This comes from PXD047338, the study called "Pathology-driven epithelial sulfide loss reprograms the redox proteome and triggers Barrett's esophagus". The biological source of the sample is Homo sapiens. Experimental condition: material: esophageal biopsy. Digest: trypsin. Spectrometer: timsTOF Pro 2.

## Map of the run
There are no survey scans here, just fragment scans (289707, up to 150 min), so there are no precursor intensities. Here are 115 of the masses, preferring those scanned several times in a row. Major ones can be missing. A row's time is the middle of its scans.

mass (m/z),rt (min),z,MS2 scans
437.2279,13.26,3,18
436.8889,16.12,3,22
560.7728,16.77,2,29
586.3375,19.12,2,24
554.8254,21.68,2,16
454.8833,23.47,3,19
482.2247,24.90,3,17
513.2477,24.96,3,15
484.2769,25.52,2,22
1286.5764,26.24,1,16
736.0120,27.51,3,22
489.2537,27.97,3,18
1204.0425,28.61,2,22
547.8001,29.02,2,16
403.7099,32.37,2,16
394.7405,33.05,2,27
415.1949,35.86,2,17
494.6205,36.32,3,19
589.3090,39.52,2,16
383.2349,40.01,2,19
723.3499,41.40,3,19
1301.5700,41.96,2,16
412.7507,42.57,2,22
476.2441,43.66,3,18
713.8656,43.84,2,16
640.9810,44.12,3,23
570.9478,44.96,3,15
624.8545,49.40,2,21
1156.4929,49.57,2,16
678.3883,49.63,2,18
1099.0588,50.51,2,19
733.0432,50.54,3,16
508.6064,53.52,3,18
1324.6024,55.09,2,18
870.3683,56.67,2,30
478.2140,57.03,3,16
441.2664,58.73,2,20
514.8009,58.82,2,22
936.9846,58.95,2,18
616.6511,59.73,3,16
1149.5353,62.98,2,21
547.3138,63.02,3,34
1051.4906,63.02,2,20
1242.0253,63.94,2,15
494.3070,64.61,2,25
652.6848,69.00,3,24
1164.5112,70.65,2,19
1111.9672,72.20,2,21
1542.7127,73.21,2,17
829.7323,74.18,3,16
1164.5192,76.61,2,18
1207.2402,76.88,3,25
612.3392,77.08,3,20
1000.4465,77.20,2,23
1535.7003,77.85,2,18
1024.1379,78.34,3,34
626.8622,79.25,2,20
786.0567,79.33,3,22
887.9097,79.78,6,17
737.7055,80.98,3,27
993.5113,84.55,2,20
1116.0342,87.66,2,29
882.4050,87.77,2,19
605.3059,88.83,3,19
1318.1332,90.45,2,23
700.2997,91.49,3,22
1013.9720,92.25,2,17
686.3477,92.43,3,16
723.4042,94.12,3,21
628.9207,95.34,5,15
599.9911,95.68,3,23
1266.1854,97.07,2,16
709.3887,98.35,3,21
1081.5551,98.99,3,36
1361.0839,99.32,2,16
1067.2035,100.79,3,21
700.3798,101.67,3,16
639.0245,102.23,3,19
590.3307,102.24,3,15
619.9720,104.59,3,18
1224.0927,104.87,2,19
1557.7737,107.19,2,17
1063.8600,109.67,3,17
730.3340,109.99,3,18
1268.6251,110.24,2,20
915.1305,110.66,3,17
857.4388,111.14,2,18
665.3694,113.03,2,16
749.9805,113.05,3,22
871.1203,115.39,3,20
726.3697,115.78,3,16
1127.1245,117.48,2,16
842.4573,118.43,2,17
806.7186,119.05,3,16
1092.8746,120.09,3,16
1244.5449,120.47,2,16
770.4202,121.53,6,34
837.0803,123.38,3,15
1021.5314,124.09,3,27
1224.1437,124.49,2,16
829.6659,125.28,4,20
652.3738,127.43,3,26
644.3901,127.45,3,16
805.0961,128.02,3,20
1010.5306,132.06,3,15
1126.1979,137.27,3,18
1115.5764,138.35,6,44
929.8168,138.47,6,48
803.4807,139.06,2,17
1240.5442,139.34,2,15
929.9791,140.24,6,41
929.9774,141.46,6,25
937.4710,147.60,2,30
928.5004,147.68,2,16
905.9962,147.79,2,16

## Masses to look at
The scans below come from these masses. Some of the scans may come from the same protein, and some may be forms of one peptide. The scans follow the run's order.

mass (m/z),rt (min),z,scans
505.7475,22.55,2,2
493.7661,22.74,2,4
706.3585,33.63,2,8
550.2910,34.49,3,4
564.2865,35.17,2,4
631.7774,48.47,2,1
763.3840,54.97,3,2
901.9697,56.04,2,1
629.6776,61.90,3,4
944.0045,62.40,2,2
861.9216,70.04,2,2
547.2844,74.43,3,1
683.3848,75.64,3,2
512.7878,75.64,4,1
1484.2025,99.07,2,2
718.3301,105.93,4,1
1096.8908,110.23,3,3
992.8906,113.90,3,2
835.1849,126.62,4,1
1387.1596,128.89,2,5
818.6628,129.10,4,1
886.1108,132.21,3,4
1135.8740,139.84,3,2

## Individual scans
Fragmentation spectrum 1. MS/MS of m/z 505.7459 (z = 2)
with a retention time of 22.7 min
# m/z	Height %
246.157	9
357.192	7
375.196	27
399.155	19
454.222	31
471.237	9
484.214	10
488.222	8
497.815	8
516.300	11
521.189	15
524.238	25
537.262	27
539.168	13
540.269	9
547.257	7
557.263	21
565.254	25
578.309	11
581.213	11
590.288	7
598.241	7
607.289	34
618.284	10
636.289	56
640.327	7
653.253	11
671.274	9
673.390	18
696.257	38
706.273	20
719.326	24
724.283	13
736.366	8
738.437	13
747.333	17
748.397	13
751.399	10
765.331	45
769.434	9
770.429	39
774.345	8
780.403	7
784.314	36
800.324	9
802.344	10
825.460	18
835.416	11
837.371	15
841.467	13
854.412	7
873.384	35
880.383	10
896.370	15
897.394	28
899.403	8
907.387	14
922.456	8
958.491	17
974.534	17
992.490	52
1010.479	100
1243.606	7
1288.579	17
Marked peaks: y2+ +AR 246.16, y3+ +E 375.20, y7+ 784.31, y8+ +L 897.39, b5+ 565.25, b6+ +A 636.29, b7+ +E 765.33, y5-NH3+ 557.26, b6-H2O+ 618.28, a5+ 537.26, parent+ 1010.48
Proposed peptide: LLADQAEAR, carrying an aluminium ion in place of three protons (+23.958 Da) at an undetermined site
Certainty: 90%
Source protein: Large ribosomal subunit protein eL19 (RPL19, P84098)

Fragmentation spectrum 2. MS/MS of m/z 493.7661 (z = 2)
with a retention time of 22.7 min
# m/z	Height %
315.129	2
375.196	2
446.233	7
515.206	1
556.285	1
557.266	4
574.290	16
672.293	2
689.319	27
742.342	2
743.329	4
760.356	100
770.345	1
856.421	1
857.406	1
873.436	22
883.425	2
Relative to scan 1, the neutral mass is about 23.96 Da lighter. Recurring here: that scan's y3+. Moved by the same mass: that scan's y7+ to 760.36, y8+ to 873.44.
Marked peaks: y3+ +EAR 375.20, y4+ +A 446.23, y5+ +Q 574.29, y6+ +D 689.32, y7+ +A 760.36, y8+ +L 873.44, y5-H2O+ 556.29, y5-NH3+ 557.27, y6-NH3+ 672.29, y7-H2O+ 742.34, y7-NH3+ 743.33, int. ADQ 315.13
Proposed peptide: LLADQAEAR
Certainty: 99%
Source protein: Large ribosomal subunit protein eL19 (RPL19, P84098)

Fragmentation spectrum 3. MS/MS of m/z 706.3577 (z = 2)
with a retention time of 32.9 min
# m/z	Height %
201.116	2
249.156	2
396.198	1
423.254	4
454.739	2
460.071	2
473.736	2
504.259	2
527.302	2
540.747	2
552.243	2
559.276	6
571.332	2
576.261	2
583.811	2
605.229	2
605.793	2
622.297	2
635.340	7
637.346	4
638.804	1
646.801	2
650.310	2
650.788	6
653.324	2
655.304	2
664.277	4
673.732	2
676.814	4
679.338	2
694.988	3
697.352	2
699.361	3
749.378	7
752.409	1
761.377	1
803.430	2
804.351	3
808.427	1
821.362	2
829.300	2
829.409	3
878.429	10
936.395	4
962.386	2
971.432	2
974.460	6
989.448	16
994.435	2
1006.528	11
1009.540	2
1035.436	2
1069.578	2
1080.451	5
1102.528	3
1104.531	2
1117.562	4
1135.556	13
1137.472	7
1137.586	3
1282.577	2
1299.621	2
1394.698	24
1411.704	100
Marked peaks: y3+ +IYK 423.25, y5+ +PD 635.34, y6+ +N 749.38, y7+ +E 878.43, y8+ +K 1006.53, y9+ +E 1135.56, b8+ 989.45, b9+ +I 1102.53, y9-H2O+ 1117.56, y9-H2O++ 559.28, b8-H2O+ 971.43, a2+ 249.16, parent-H2O++ 697.35, parent+ 1411.70
Proposed peptide: LYEKENPDIYK
Certainty: 99%
Source protein: WW domain-binding protein 11 (WBP11, Q9Y2W2)

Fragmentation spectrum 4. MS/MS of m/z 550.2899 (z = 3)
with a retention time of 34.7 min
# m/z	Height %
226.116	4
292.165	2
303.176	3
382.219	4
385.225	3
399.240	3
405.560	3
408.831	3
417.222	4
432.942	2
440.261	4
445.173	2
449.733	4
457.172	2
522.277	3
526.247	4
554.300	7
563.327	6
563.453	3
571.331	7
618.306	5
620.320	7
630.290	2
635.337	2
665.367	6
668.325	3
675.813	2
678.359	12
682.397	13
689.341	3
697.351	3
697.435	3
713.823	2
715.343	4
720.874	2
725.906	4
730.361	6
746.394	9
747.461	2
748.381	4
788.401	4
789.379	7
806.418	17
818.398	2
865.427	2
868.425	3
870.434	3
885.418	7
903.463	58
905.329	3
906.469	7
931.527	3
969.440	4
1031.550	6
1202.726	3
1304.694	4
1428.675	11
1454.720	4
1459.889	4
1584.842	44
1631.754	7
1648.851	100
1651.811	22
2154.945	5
Marked peaks: y4+ 563.33, y5+ +D 678.36, y6+ +Q 806.42, y7+ +P 903.46, y8+ +K 1031.55, b3+ +RM[+15.9949]L 417.22, b5+ +SN 618.31, b6+ +K 746.39, y3-NH3+ 399.24, y6-H2O+ 788.40, y6-NH3+ 789.38, b4-CH4SO+ 440.26, b5-CH4SO+ 554.30, b6-CH4SO+ 682.40, parent+ 1648.85
Proposed peptide: RM[+15.9949]LSNKPQDFQIR
Certainty: 99%
Source protein: Myoferlin (MYOF, Q9NZM1)

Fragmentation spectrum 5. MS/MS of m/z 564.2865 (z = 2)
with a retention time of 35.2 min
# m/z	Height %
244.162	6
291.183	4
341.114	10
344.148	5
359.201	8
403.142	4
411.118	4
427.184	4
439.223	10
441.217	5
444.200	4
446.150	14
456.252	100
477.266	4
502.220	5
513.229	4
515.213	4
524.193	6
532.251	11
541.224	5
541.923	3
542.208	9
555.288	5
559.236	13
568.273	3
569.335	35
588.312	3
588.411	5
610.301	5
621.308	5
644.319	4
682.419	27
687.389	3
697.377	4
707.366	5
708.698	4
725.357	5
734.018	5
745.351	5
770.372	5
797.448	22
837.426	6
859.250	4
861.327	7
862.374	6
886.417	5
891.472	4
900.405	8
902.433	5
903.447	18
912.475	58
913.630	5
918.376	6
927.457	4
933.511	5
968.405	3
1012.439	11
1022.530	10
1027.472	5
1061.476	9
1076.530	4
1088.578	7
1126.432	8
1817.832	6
Marked peaks: y3+ +PSR 359.20, y4+ +P 456.25, y5+ +I 569.34, y6+ +I 682.42, y7+ +D 797.45, y8+ +D 912.48, b4+ 446.15, b5+ +I 559.24, y4-NH3+ 439.22, y9-H2O+ 1022.53, b5-H2O+ 541.22, b5-NH3+ 542.21, parent-H2O++ 555.29
Proposed peptide: SQDDIIPPSR
Certainty: 99%
Source protein: Collagen alpha-1(XIV) chain (COL14A1, Q05707)

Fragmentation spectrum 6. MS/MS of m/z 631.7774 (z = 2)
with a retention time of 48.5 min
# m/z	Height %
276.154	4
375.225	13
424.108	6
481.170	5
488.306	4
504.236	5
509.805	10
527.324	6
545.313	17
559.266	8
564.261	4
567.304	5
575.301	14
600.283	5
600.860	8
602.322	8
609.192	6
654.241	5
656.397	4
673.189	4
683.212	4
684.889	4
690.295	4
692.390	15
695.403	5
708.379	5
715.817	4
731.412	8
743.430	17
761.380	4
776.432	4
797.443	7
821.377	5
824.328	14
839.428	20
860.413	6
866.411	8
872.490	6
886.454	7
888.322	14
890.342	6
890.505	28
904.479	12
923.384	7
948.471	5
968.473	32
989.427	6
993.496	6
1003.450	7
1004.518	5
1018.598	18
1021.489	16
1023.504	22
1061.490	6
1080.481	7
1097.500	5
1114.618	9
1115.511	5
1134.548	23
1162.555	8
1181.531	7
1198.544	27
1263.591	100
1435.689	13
Marked peaks: y2+ +EK 276.15, y3+ +V 375.23, y4+ +L 488.31, y6+ +FG 692.39, y7+ +M[+15.9949] 839.43, y8+ +E 968.47, b7+ 888.32, y5-H2O+ 527.32, y8-CH4SO+ 904.48, b7-CH4SO+ 824.33
Proposed peptide: MM[+31.9898]EM[+15.9949]FGLVEK
Certainty: 55%
Also possible: M[+31.9898]MEM[+15.9949]FGLVEK (35%)
Source protein: Collagen alpha-1(XIV) chain (COL14A1, Q05707)

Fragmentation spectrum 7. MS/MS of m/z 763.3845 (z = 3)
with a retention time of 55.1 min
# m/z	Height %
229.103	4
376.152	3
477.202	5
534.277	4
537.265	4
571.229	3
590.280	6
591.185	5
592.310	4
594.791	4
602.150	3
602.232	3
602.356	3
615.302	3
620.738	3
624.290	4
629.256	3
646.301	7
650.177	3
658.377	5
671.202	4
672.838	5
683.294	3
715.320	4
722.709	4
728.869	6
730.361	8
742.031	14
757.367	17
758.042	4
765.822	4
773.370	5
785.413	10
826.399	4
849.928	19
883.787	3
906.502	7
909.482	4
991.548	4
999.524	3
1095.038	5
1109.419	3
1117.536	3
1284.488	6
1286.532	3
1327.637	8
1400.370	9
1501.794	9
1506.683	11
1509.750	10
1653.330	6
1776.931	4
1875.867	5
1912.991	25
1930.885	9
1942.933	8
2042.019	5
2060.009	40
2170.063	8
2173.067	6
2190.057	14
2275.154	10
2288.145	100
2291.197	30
Marked peaks: y11++ 615.30, y13++ +LN 728.87, y14++ +I 785.41, y15++ +E 849.93, y17+ +TL 1912.99, y18+ +M[+15.9949] 2060.01, y19++ +E 1095.04, y19+++ 730.36, b3+ +VEM[+15.9949] 376.15, b4+ +T 477.20, b5+ +L 590.28, y8-NH3+ 826.40, y18-H2O+ 2042.02, parent-H2O+++ 757.37, parent+ 2288.15
Proposed peptide: VEM[+15.9949]TLEILNEKEADERPAGK
Certainty: 90%
Source protein: Myoferlin (MYOF, Q9NZM1)

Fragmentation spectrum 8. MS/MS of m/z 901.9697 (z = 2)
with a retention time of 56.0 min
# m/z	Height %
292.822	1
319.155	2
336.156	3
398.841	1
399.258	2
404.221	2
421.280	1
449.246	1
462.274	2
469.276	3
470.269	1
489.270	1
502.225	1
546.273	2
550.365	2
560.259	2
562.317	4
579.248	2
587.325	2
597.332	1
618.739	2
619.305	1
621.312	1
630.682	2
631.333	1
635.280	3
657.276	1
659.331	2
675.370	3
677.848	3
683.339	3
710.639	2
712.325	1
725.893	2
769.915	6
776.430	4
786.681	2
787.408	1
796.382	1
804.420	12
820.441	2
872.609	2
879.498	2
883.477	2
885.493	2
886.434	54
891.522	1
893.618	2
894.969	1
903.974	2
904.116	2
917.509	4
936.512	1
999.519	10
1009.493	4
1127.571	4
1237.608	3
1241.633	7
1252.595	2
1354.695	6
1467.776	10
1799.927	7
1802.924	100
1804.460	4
Marked peaks: y4+ 462.27, y8+ 886.43, y9+ +I 999.52, y10+ +Q 1127.57, y11+ +N 1241.63, y11++ 621.31, y12+ +L 1354.70, y12++ 677.85, y13+ +I 1467.78, y14++ +A 769.92, y15++ +T 820.44, b3+ +YTA 336.16, b4+ +I 449.25, b5+ +L 562.32, b7+ +NQ 804.42, b8+ +I 917.51, y13-NH3++ 725.89, b6-NH3+ 659.33, b7-NH3+ 787.41, b11-NH3+ 1237.61, b11-NH3++ 619.31, a7+ 776.43, parent+ 1802.92, int. TAIL 399.26, int. ILNQ 469.28
Proposed peptide: YTAILNQIP[+15.9949]SHSSSIR
Certainty: 60%
Also possible: YTAILNQIPSH[+15.9949]SSSIR (15%); other (25%)
Source protein: Collagen alpha-1(XIV) chain (COL14A1, Q05707), if the peptide is right

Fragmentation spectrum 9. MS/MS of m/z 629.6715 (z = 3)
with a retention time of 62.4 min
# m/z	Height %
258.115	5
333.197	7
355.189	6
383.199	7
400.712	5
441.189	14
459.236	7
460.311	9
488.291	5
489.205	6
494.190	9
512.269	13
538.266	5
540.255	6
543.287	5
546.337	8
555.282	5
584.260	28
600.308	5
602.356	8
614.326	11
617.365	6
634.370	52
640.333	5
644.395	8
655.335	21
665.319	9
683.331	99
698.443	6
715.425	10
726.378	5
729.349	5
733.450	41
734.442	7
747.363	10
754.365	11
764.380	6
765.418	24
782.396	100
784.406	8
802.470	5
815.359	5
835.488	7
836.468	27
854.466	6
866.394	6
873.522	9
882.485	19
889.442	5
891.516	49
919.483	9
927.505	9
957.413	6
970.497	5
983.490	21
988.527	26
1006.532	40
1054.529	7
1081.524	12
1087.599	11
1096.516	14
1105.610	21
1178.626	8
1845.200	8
Marked peaks: y4+ 460.31, y6+ +SS 634.37, y7+ +V 733.45, y9+ +GT 891.52, y10+ +D 1006.53, y11+ +V 1105.61, b6+ 584.26, b7+ +V 683.33, b8+ +V 782.40, y7-H2O+ 715.43, y10-H2O+ 988.53, y11-H2O+ 1087.60, y15-H2O++ 765.42, b7-H2O+ 665.32, b8-H2O+ 764.38, b8-NH3++ 383.20, a7+ 655.34
Proposed peptide: GGKPDEVVVDGTVSSTVLK
Certainty: 90%
Source protein: Collagen alpha-1(XIV) chain (COL14A1, Q05707)

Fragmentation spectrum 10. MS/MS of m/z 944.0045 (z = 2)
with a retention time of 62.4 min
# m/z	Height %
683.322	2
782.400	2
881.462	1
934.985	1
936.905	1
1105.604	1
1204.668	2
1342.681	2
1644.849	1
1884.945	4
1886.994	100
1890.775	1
The same neutral mass as scan 9, in a different charge state and at about the same time. Recurring here: scan 9's b7+, b8+ and y11+.
Marked peaks: y11+ 1105.60, y12+ +V 1204.67, y16+ 1644.85, b7+ 683.32, b8+ +V 782.40, b9+ +V 881.46, parent-H2O++ 934.99, parent+ 1886.99
Proposed peptide: GGKPDEVVVDGTVSSTVLK
Certainty: 60%
Also possible: other (40%)
Source protein: Collagen alpha-1(XIV) chain (COL14A1, Q05707), if the peptide is right

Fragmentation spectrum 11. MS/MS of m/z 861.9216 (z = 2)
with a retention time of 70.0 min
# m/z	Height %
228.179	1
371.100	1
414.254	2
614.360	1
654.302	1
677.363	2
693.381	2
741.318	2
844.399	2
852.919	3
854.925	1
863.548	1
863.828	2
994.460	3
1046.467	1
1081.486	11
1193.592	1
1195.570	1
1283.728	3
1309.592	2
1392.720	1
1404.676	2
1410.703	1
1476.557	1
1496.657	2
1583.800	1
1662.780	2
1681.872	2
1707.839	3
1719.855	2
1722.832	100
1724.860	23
Marked peaks: y5+ 677.36, y8+ +DSD 994.46, y9+ +S 1081.49, y11+ +DI 1309.59, b3+ +VKW 414.25, b7+ 844.40, b9+ +SD 1046.47, parent-H2O++ 852.92, parent+ 1722.83
Proposed peptide: VKWDISDSDVQQFR
Certainty: 90%
Source protein: Collagen alpha-1(XIV) chain (COL14A1, Q05707)

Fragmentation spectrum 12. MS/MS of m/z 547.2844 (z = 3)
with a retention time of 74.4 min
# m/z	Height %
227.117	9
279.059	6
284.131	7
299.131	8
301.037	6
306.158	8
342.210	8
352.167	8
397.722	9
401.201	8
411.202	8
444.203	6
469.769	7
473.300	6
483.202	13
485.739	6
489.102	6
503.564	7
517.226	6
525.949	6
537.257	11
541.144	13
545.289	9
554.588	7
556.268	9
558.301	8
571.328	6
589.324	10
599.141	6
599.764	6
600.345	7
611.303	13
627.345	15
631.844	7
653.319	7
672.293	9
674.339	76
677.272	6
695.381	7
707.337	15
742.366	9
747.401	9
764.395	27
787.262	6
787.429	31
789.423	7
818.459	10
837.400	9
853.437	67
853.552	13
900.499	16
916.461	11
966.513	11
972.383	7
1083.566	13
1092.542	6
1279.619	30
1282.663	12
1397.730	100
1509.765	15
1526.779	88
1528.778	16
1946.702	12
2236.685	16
Marked peaks: y5+ 674.34, y6+ +L 787.43, y7+ +E 916.46, y11+ 1397.73, y12+ +E 1526.78, b5+ 627.35, b7+ +PE 853.44, b8+ +L 966.51, y12-NH3+ 1509.77
Proposed peptide: IEDRLPELEQLER
Certainty: 90%
Source protein: U3 small nucleolar RNA-associated protein 6 homolog (UTP6, Q9NYH9)

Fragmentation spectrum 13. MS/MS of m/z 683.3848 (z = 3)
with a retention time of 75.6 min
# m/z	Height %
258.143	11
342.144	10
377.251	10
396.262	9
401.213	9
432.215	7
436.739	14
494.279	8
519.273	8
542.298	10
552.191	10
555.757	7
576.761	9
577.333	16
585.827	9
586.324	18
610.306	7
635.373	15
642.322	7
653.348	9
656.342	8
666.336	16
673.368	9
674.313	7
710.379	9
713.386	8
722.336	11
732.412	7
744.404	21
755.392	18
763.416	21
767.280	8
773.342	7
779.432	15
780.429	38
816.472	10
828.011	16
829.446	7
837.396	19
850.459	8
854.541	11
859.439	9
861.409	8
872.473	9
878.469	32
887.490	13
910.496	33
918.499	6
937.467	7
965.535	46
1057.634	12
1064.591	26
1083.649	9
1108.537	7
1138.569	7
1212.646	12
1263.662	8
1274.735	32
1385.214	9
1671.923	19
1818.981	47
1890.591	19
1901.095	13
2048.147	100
Marked peaks: y4+ 519.27, y5+ +F 666.34, y6+ +I 779.43, y8+ +SV 965.54, y9+ +V 1064.59, y11+ +PI 1274.74, y15+ 1671.92, y16+ +F 1818.98, b11++ 585.83, b12++ +V 635.37, y2-H2O+ 258.14
Proposed peptide: TKFGKPDPIVSVIFKDEK
Certainty: 99%
Source protein: Myoferlin (MYOF, Q9NZM1)

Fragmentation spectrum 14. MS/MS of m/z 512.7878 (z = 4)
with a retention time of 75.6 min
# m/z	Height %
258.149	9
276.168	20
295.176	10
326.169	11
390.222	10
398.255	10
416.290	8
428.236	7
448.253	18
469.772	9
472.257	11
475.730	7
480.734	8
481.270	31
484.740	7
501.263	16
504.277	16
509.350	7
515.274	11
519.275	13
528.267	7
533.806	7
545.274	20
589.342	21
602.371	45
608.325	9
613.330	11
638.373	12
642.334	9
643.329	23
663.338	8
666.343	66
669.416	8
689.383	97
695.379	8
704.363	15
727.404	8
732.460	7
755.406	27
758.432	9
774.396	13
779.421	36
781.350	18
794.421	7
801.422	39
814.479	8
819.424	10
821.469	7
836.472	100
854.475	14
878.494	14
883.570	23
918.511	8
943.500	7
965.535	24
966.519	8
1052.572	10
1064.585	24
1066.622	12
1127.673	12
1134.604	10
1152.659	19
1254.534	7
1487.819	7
The same neutral mass as scan 13, in a different charge state and at about the same time. Recurring here: scan 13's y4+, y5+, y6+, y8+ and y9+.
Marked peaks: y4+ 519.28, y5+ +F 666.34, y6+ +I 779.42, y6++ 390.22, y7+ +V 878.49, y8+ +S 965.54, y9+ +V 1064.59, y10++ +I 589.34, y12++ +DP 695.38, y15++ +GKP 836.47, y2-H2O+ 258.15, y4-H2O+ 501.26, b10-NH3++ 533.81, b11-H2O+ 1152.66, int. DPI 326.17, int. IFKD 504.28
Proposed peptide: TKFGKPDPIVSVIFKDEK
Certainty: 99%
Source protein: Myoferlin (MYOF, Q9NZM1)

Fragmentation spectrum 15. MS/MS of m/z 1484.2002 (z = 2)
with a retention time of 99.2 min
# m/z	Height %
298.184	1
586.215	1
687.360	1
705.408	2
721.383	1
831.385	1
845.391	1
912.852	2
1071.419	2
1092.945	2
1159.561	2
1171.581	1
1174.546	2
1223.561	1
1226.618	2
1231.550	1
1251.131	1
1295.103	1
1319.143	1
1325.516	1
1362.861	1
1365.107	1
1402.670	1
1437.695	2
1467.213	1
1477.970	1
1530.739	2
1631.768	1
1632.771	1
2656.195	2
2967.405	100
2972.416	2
Marked peaks: y10+ 1223.56, y12+ +TI 1437.70, b8+ 845.39, b14+ 1530.74, b15+ +T 1631.77, y6-NH3+ 687.36, y10-CH4SO+ 1159.56, parent+ 2967.41, b15+ isotope 1632.77
Proposed peptide: LSQTSNVDKEEEAVTIEM[+15.9949]NEPVQLTF
Certainty: 50%
Also possible: LSQTSNVDKEEEAVTIEMNEP[+15.9949]VQLTF (10%); other (40%)
Source protein: Proliferating cell nuclear antigen (PCNA, P12004), if the peptide is right

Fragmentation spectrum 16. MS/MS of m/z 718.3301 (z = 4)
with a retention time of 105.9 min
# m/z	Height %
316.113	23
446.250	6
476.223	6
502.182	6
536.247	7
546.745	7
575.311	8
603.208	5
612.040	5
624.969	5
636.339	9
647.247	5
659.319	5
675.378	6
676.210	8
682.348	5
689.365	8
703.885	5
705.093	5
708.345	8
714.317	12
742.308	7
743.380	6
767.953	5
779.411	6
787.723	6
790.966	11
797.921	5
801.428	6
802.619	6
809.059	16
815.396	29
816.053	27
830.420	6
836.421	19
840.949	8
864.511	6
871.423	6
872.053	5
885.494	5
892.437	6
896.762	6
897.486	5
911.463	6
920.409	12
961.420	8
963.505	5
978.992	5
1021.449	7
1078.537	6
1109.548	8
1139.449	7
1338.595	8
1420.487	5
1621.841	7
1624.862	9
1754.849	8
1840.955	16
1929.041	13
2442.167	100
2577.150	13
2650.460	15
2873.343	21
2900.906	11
Marked peaks: y5+ 575.31, y7+ +GG 689.37, y8+ +F 836.42, y10+ +EI 1078.54, y13++ +TVK 703.89, y15+ +SQ 1621.84, y22+ 2442.17, b3+ +AED 316.11, b17++ 961.42, y17-H2O++ 911.46, int. PQM[+15.9949]DD 603.21
Proposed peptide: AEDIPQM[+15.9949]DDAFSQTVKEIFGGNADKK
Certainty: 90%
Source protein: Myoferlin (MYOF, Q9NZM1)

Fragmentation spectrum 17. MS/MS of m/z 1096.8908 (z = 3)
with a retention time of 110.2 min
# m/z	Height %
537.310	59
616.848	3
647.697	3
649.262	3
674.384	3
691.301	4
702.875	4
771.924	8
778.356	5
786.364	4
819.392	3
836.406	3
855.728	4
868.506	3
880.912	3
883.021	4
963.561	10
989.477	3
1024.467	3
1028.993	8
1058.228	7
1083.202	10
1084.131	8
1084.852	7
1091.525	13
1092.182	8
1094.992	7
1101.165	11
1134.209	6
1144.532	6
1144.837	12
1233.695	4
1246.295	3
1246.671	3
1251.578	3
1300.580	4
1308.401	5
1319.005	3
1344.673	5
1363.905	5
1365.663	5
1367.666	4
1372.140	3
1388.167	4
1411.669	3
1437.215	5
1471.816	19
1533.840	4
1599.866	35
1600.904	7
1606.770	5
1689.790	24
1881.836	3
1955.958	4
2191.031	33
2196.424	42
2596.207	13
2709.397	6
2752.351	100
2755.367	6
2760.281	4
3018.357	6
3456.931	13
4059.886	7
Marked peaks: y5+ 537.31, y15+ 1689.79, y16++ +A 880.91, y20++ 1028.99, b11+ 963.56, b14++ +PTA 616.85, b17+ +PAA 1471.82, b19+ +GA 1599.87, b29+ 2752.35, b29-H2O++ 1367.67
Proposed peptide: KPAAGLSAAPVPTAPAAGAPLM[+15.9949]DFGN[+0.9840]DFVPPAPR
Certainty: 45%
Also possible: other (55%)
Source protein: Reticulon-4 (RTN4, Q9NQC3), if the peptide is right

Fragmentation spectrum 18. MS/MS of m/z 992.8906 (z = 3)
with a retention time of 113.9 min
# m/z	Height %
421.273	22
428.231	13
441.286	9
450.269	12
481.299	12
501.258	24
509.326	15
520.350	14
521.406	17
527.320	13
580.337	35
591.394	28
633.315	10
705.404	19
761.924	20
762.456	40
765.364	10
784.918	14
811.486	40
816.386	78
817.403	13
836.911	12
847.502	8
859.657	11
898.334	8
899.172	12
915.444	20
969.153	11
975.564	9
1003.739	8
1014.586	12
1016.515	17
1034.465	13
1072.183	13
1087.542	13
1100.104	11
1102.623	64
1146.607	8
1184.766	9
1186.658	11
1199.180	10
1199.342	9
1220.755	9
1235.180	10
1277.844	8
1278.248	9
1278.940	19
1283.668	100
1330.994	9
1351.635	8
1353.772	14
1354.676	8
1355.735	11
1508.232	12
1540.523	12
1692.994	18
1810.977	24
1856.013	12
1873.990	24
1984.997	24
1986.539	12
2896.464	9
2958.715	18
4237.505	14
Marked peaks: y4+ 501.26, y7+ +PAM[+15.9949] 816.39, y8+ +V 915.44, y9+ +T 1016.52, y10+ +A 1087.54, y12+ +PV 1283.67, y13+ +A 1354.68, b7+ 580.34, b12+ 1102.62, b18+ 1692.99, y12-H2O++ 633.32, y18-H2O+ 1856.01, int. PPIIV 520.35
Proposed peptide: APAVAVAPTPVQPPIIVAPVATVPAM[+15.9949]PQEK with an M+1 precursor
Certainty: 90%
Source protein: Ribosome-binding protein 1 (RRBP1, Q9P2E9)

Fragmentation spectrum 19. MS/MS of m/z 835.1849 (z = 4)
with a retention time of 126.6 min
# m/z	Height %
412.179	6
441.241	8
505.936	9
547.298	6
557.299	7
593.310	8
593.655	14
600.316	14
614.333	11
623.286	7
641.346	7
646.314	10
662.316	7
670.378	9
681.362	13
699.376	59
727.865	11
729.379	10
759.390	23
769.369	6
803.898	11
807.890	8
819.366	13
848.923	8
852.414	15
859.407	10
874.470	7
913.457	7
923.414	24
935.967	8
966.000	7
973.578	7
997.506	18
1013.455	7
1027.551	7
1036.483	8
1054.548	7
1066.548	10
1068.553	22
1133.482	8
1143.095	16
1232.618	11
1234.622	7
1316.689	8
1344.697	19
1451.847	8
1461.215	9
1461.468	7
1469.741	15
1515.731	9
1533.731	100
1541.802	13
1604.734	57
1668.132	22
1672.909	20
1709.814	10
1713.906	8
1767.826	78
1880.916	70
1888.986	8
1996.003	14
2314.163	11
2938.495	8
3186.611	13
Marked peaks: y8+ 923.41, y9+ +L 1036.48, y12++ +TEG 662.32, y14+ +PL 1533.73, y16+ +YA 1767.83, y17+ +L 1880.92, y18++ +I 997.51, y26+++ 913.46, b5+ 600.32, b6+ +V 699.38, b11+ 1068.55, b13+ +YL 1344.70, b14++ +I 729.38, y8-CH4SO+ 859.41, y14-CH4SO+ 1469.74, y14-H2O+ 1515.73, y23-NH3++ 1234.62, b6-H2O+ 681.36, b22-NH3++ 1143.10, a13+ 1316.69
Proposed peptide: VKWDAVPGASGYLILYAPLTEGLAGDEKEM[+15.9949]K
Certainty: 90%
Source protein: Collagen alpha-1(XIV) chain (COL14A1, Q05707)

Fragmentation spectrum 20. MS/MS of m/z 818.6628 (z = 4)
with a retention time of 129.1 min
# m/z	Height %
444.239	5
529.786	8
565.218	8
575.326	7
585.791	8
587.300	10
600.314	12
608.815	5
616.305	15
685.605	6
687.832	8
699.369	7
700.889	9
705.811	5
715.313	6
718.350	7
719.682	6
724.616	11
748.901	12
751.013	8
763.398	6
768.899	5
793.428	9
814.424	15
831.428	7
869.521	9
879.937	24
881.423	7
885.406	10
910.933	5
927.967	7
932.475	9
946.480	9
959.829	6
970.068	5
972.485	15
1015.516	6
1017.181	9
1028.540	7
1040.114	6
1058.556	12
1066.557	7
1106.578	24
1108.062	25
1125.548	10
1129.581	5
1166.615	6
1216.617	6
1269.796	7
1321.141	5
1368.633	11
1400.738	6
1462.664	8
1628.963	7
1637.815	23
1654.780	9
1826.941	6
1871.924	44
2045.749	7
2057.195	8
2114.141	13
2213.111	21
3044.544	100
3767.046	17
Marked peaks: y6+ 616.31, y12+ 1368.63, y15++ +NYI 879.94, y16+ +L 1871.92, y18++ +LA 1028.54, y28+ 3044.54, y28+++ 1015.52, b10+ 1058.56, b10++ 529.79, b12+ +TG 1216.62, b12++ 608.82, b14+ +LA 1400.74, b14++ 700.89, y16-NH3++ 927.97, b12-NH3++ 600.31, b15-NH3++ 748.90, parent-NH3++++ 814.42
Proposed peptide: NLPYKGGNTLTGLALNYIFENSFKPEAGSR
Certainty: 60%
Also possible: other (40%)
Source protein: Collagen alpha-1(XIV) chain (COL14A1, Q05707), if the peptide is right

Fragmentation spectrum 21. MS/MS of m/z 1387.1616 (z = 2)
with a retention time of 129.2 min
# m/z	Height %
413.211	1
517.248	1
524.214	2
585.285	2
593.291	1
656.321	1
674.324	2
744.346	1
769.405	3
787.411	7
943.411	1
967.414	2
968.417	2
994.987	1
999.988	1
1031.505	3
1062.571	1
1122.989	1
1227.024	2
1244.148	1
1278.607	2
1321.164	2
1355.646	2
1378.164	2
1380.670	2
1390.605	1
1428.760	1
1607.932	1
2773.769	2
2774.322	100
Marked peaks: y8+ 967.41, b7+ 674.32, b8+ +L 787.41, b10+ +PM[+15.9949] 1031.51, b6-H2O+ 585.29, b7-H2O+ 656.32, b8-H2O+ 769.41, parent-H2O++ 1378.16, y8+ isotope 968.42
Proposed peptide: GTETTLALPM[+15.9949]ASDLLLYDVTENSM[+15.9949]R
Certainty: 60%
Also possible: other (40%)
Source protein: Collagen alpha-1(XIV) chain (COL14A1, Q05707), if the peptide is right

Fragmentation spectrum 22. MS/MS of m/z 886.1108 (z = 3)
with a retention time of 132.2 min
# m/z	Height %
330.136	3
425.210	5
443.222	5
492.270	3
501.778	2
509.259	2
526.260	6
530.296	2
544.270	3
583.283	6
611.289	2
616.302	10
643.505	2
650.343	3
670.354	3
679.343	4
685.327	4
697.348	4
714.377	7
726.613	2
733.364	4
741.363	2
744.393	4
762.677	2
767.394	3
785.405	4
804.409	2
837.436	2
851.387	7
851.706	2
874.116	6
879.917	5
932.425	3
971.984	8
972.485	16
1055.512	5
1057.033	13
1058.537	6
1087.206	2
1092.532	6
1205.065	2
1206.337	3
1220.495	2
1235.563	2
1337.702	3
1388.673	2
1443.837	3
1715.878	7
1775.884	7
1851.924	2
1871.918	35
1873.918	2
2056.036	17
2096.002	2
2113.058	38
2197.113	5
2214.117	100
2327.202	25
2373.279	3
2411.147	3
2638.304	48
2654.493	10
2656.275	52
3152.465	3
Marked peaks: y6+ 616.30, y7+ +K 744.39, y10+ +NSF 1092.53, y11++ +E 611.29, y13++ +IF 741.36, y15++ +NY 879.92, y16+ +L 1871.92, y17++ +A 971.98, y18+ +L 2056.04, y19+ +G 2113.06, y19++ 1057.03, y20+ +T 2214.12, y21+ +L 2327.20, b4+ 330.14, b5+ +L 443.22, b6+ +T 544.27, b8+ +GL 714.38, b9+ +A 785.41, y19-NH3+ 2096.00, y20-NH3+ 2197.11, b5-H2O+ 425.21, b6-H2O+ 526.26, b7-H2O+ 583.28, b8-NH3+ 697.35, b9-H2O+ 767.39, y17++ isotope 972.49
Proposed peptide: GGNTLTGLALNYIFENSFKPEAGSR
Certainty: 99%
Source protein: Collagen alpha-1(XIV) chain (COL14A1, Q05707)

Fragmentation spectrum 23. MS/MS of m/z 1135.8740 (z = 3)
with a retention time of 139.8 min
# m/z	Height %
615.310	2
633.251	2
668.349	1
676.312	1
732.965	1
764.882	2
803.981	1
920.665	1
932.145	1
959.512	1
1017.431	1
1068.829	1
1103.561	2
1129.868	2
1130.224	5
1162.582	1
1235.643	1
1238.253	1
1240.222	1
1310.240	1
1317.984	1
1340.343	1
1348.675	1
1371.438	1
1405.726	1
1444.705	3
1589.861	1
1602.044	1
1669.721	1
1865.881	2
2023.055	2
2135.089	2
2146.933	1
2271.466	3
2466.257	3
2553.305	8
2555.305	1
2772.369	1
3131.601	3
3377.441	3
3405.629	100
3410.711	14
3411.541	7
Marked peaks: y21+ 2135.09, y22++ +A 1103.56, y24+ +IF 2466.26, y25+ +S 2553.31, y28++ +DGY 1444.71, b5+ 633.25, parent-H2O+++ 1129.87, parent+ 3405.63
Proposed peptide: EM[+15.9949]QLDGYSIFAIGVADADYSELVSIGSKPSAR
Certainty: 60%
Also possible: other (40%)
Source protein: Collagen alpha-1(XIV) chain (COL14A1, Q05707), if the peptide is right

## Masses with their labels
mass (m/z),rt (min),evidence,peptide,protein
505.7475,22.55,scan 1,LLADQAEAR + an aluminium ion in place of three protons (+23.958 Da) (site open),RPL19
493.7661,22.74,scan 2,LLADQAEAR,RPL19
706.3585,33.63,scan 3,LYEKENPDIYK,WBP11
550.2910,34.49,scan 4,RM[+15.9949]LSNKPQDFQIR,MYOF
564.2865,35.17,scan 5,SQDDIIPPSR,COL14A1
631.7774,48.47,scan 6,MM[+31.9898]EM[+15.9949]FGLVEK (site uncertain),COL14A1
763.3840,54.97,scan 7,VEM[+15.9949]TLEILNEKEADERPAGK,MYOF
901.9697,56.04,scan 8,YTAILNQIP[+15.9949]SHSSSIR (uncertain),"COL14A1, if the peptide is right"
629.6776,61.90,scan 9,GGKPDEVVVDGTVSSTVLK,COL14A1
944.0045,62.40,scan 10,GGKPDEVVVDGTVSSTVLK (uncertain),"COL14A1, if the peptide is right"
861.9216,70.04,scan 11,VKWDISDSDVQQFR,COL14A1
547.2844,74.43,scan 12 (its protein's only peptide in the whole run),IEDRLPELEQLER,UTP6 (rests on one peptide)
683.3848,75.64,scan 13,TKFGKPDPIVSVIFKDEK,MYOF
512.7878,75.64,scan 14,TKFGKPDPIVSVIFKDEK,MYOF
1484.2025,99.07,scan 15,LSQTSNVDKEEEAVTIEM[+15.9949]NEPVQLTF (only a guess),"PCNA, if the peptide is right"
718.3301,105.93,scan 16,AEDIPQM[+15.9949]DDAFSQTVKEIFGGNADKK,MYOF
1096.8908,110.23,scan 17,KPAAGLSAAPVPTAPAAGAPLM[+15.9949]DFGN[+0.9840]DFVPPAPR (only a guess),"RTN4, if the peptide is right"
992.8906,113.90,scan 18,APAVAVAPTPVQPPIIVAPVATVPAM[+15.9949]PQEK with an M+1 precursor,RRBP1
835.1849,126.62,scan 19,VKWDAVPGASGYLILYAPLTEGLAGDEKEM[+15.9949]K,COL14A1
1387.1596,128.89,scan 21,GTETTLALPM[+15.9949]ASDLLLYDVTENSM[+15.9949]R (uncertain),"COL14A1, if the peptide is right"
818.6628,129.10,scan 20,NLPYKGGNTLTGLALNYIFENSFKPEAGSR (uncertain),"COL14A1, if the peptide is right"
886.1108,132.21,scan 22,GGNTLTGLALNYIFENSFKPEAGSR,COL14A1
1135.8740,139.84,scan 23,EM[+15.9949]QLDGYSIFAIGVADADYSELVSIGSKPSAR (uncertain),"COL14A1, if the peptide is right"

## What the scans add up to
- Scans 4, 7, 13, 14 and 16: 4 peptides of Myoferlin (MYOF, Q9NZM1). These scans cover residues 15-32, 190-202, 367-392 and 1966-1985 of its 2061 residues.
- Scans 5, 6, 9, 11, 19 and 22: 6 peptides of Collagen alpha-1(XIV) chain (COL14A1, Q05707). These scans cover residues 232-256, 271-280, 392-410, 461-491, 753-766 and 1232-1241 of its 1796 residues. Scans 8, 10, 20, 21 and 23 may belong here too.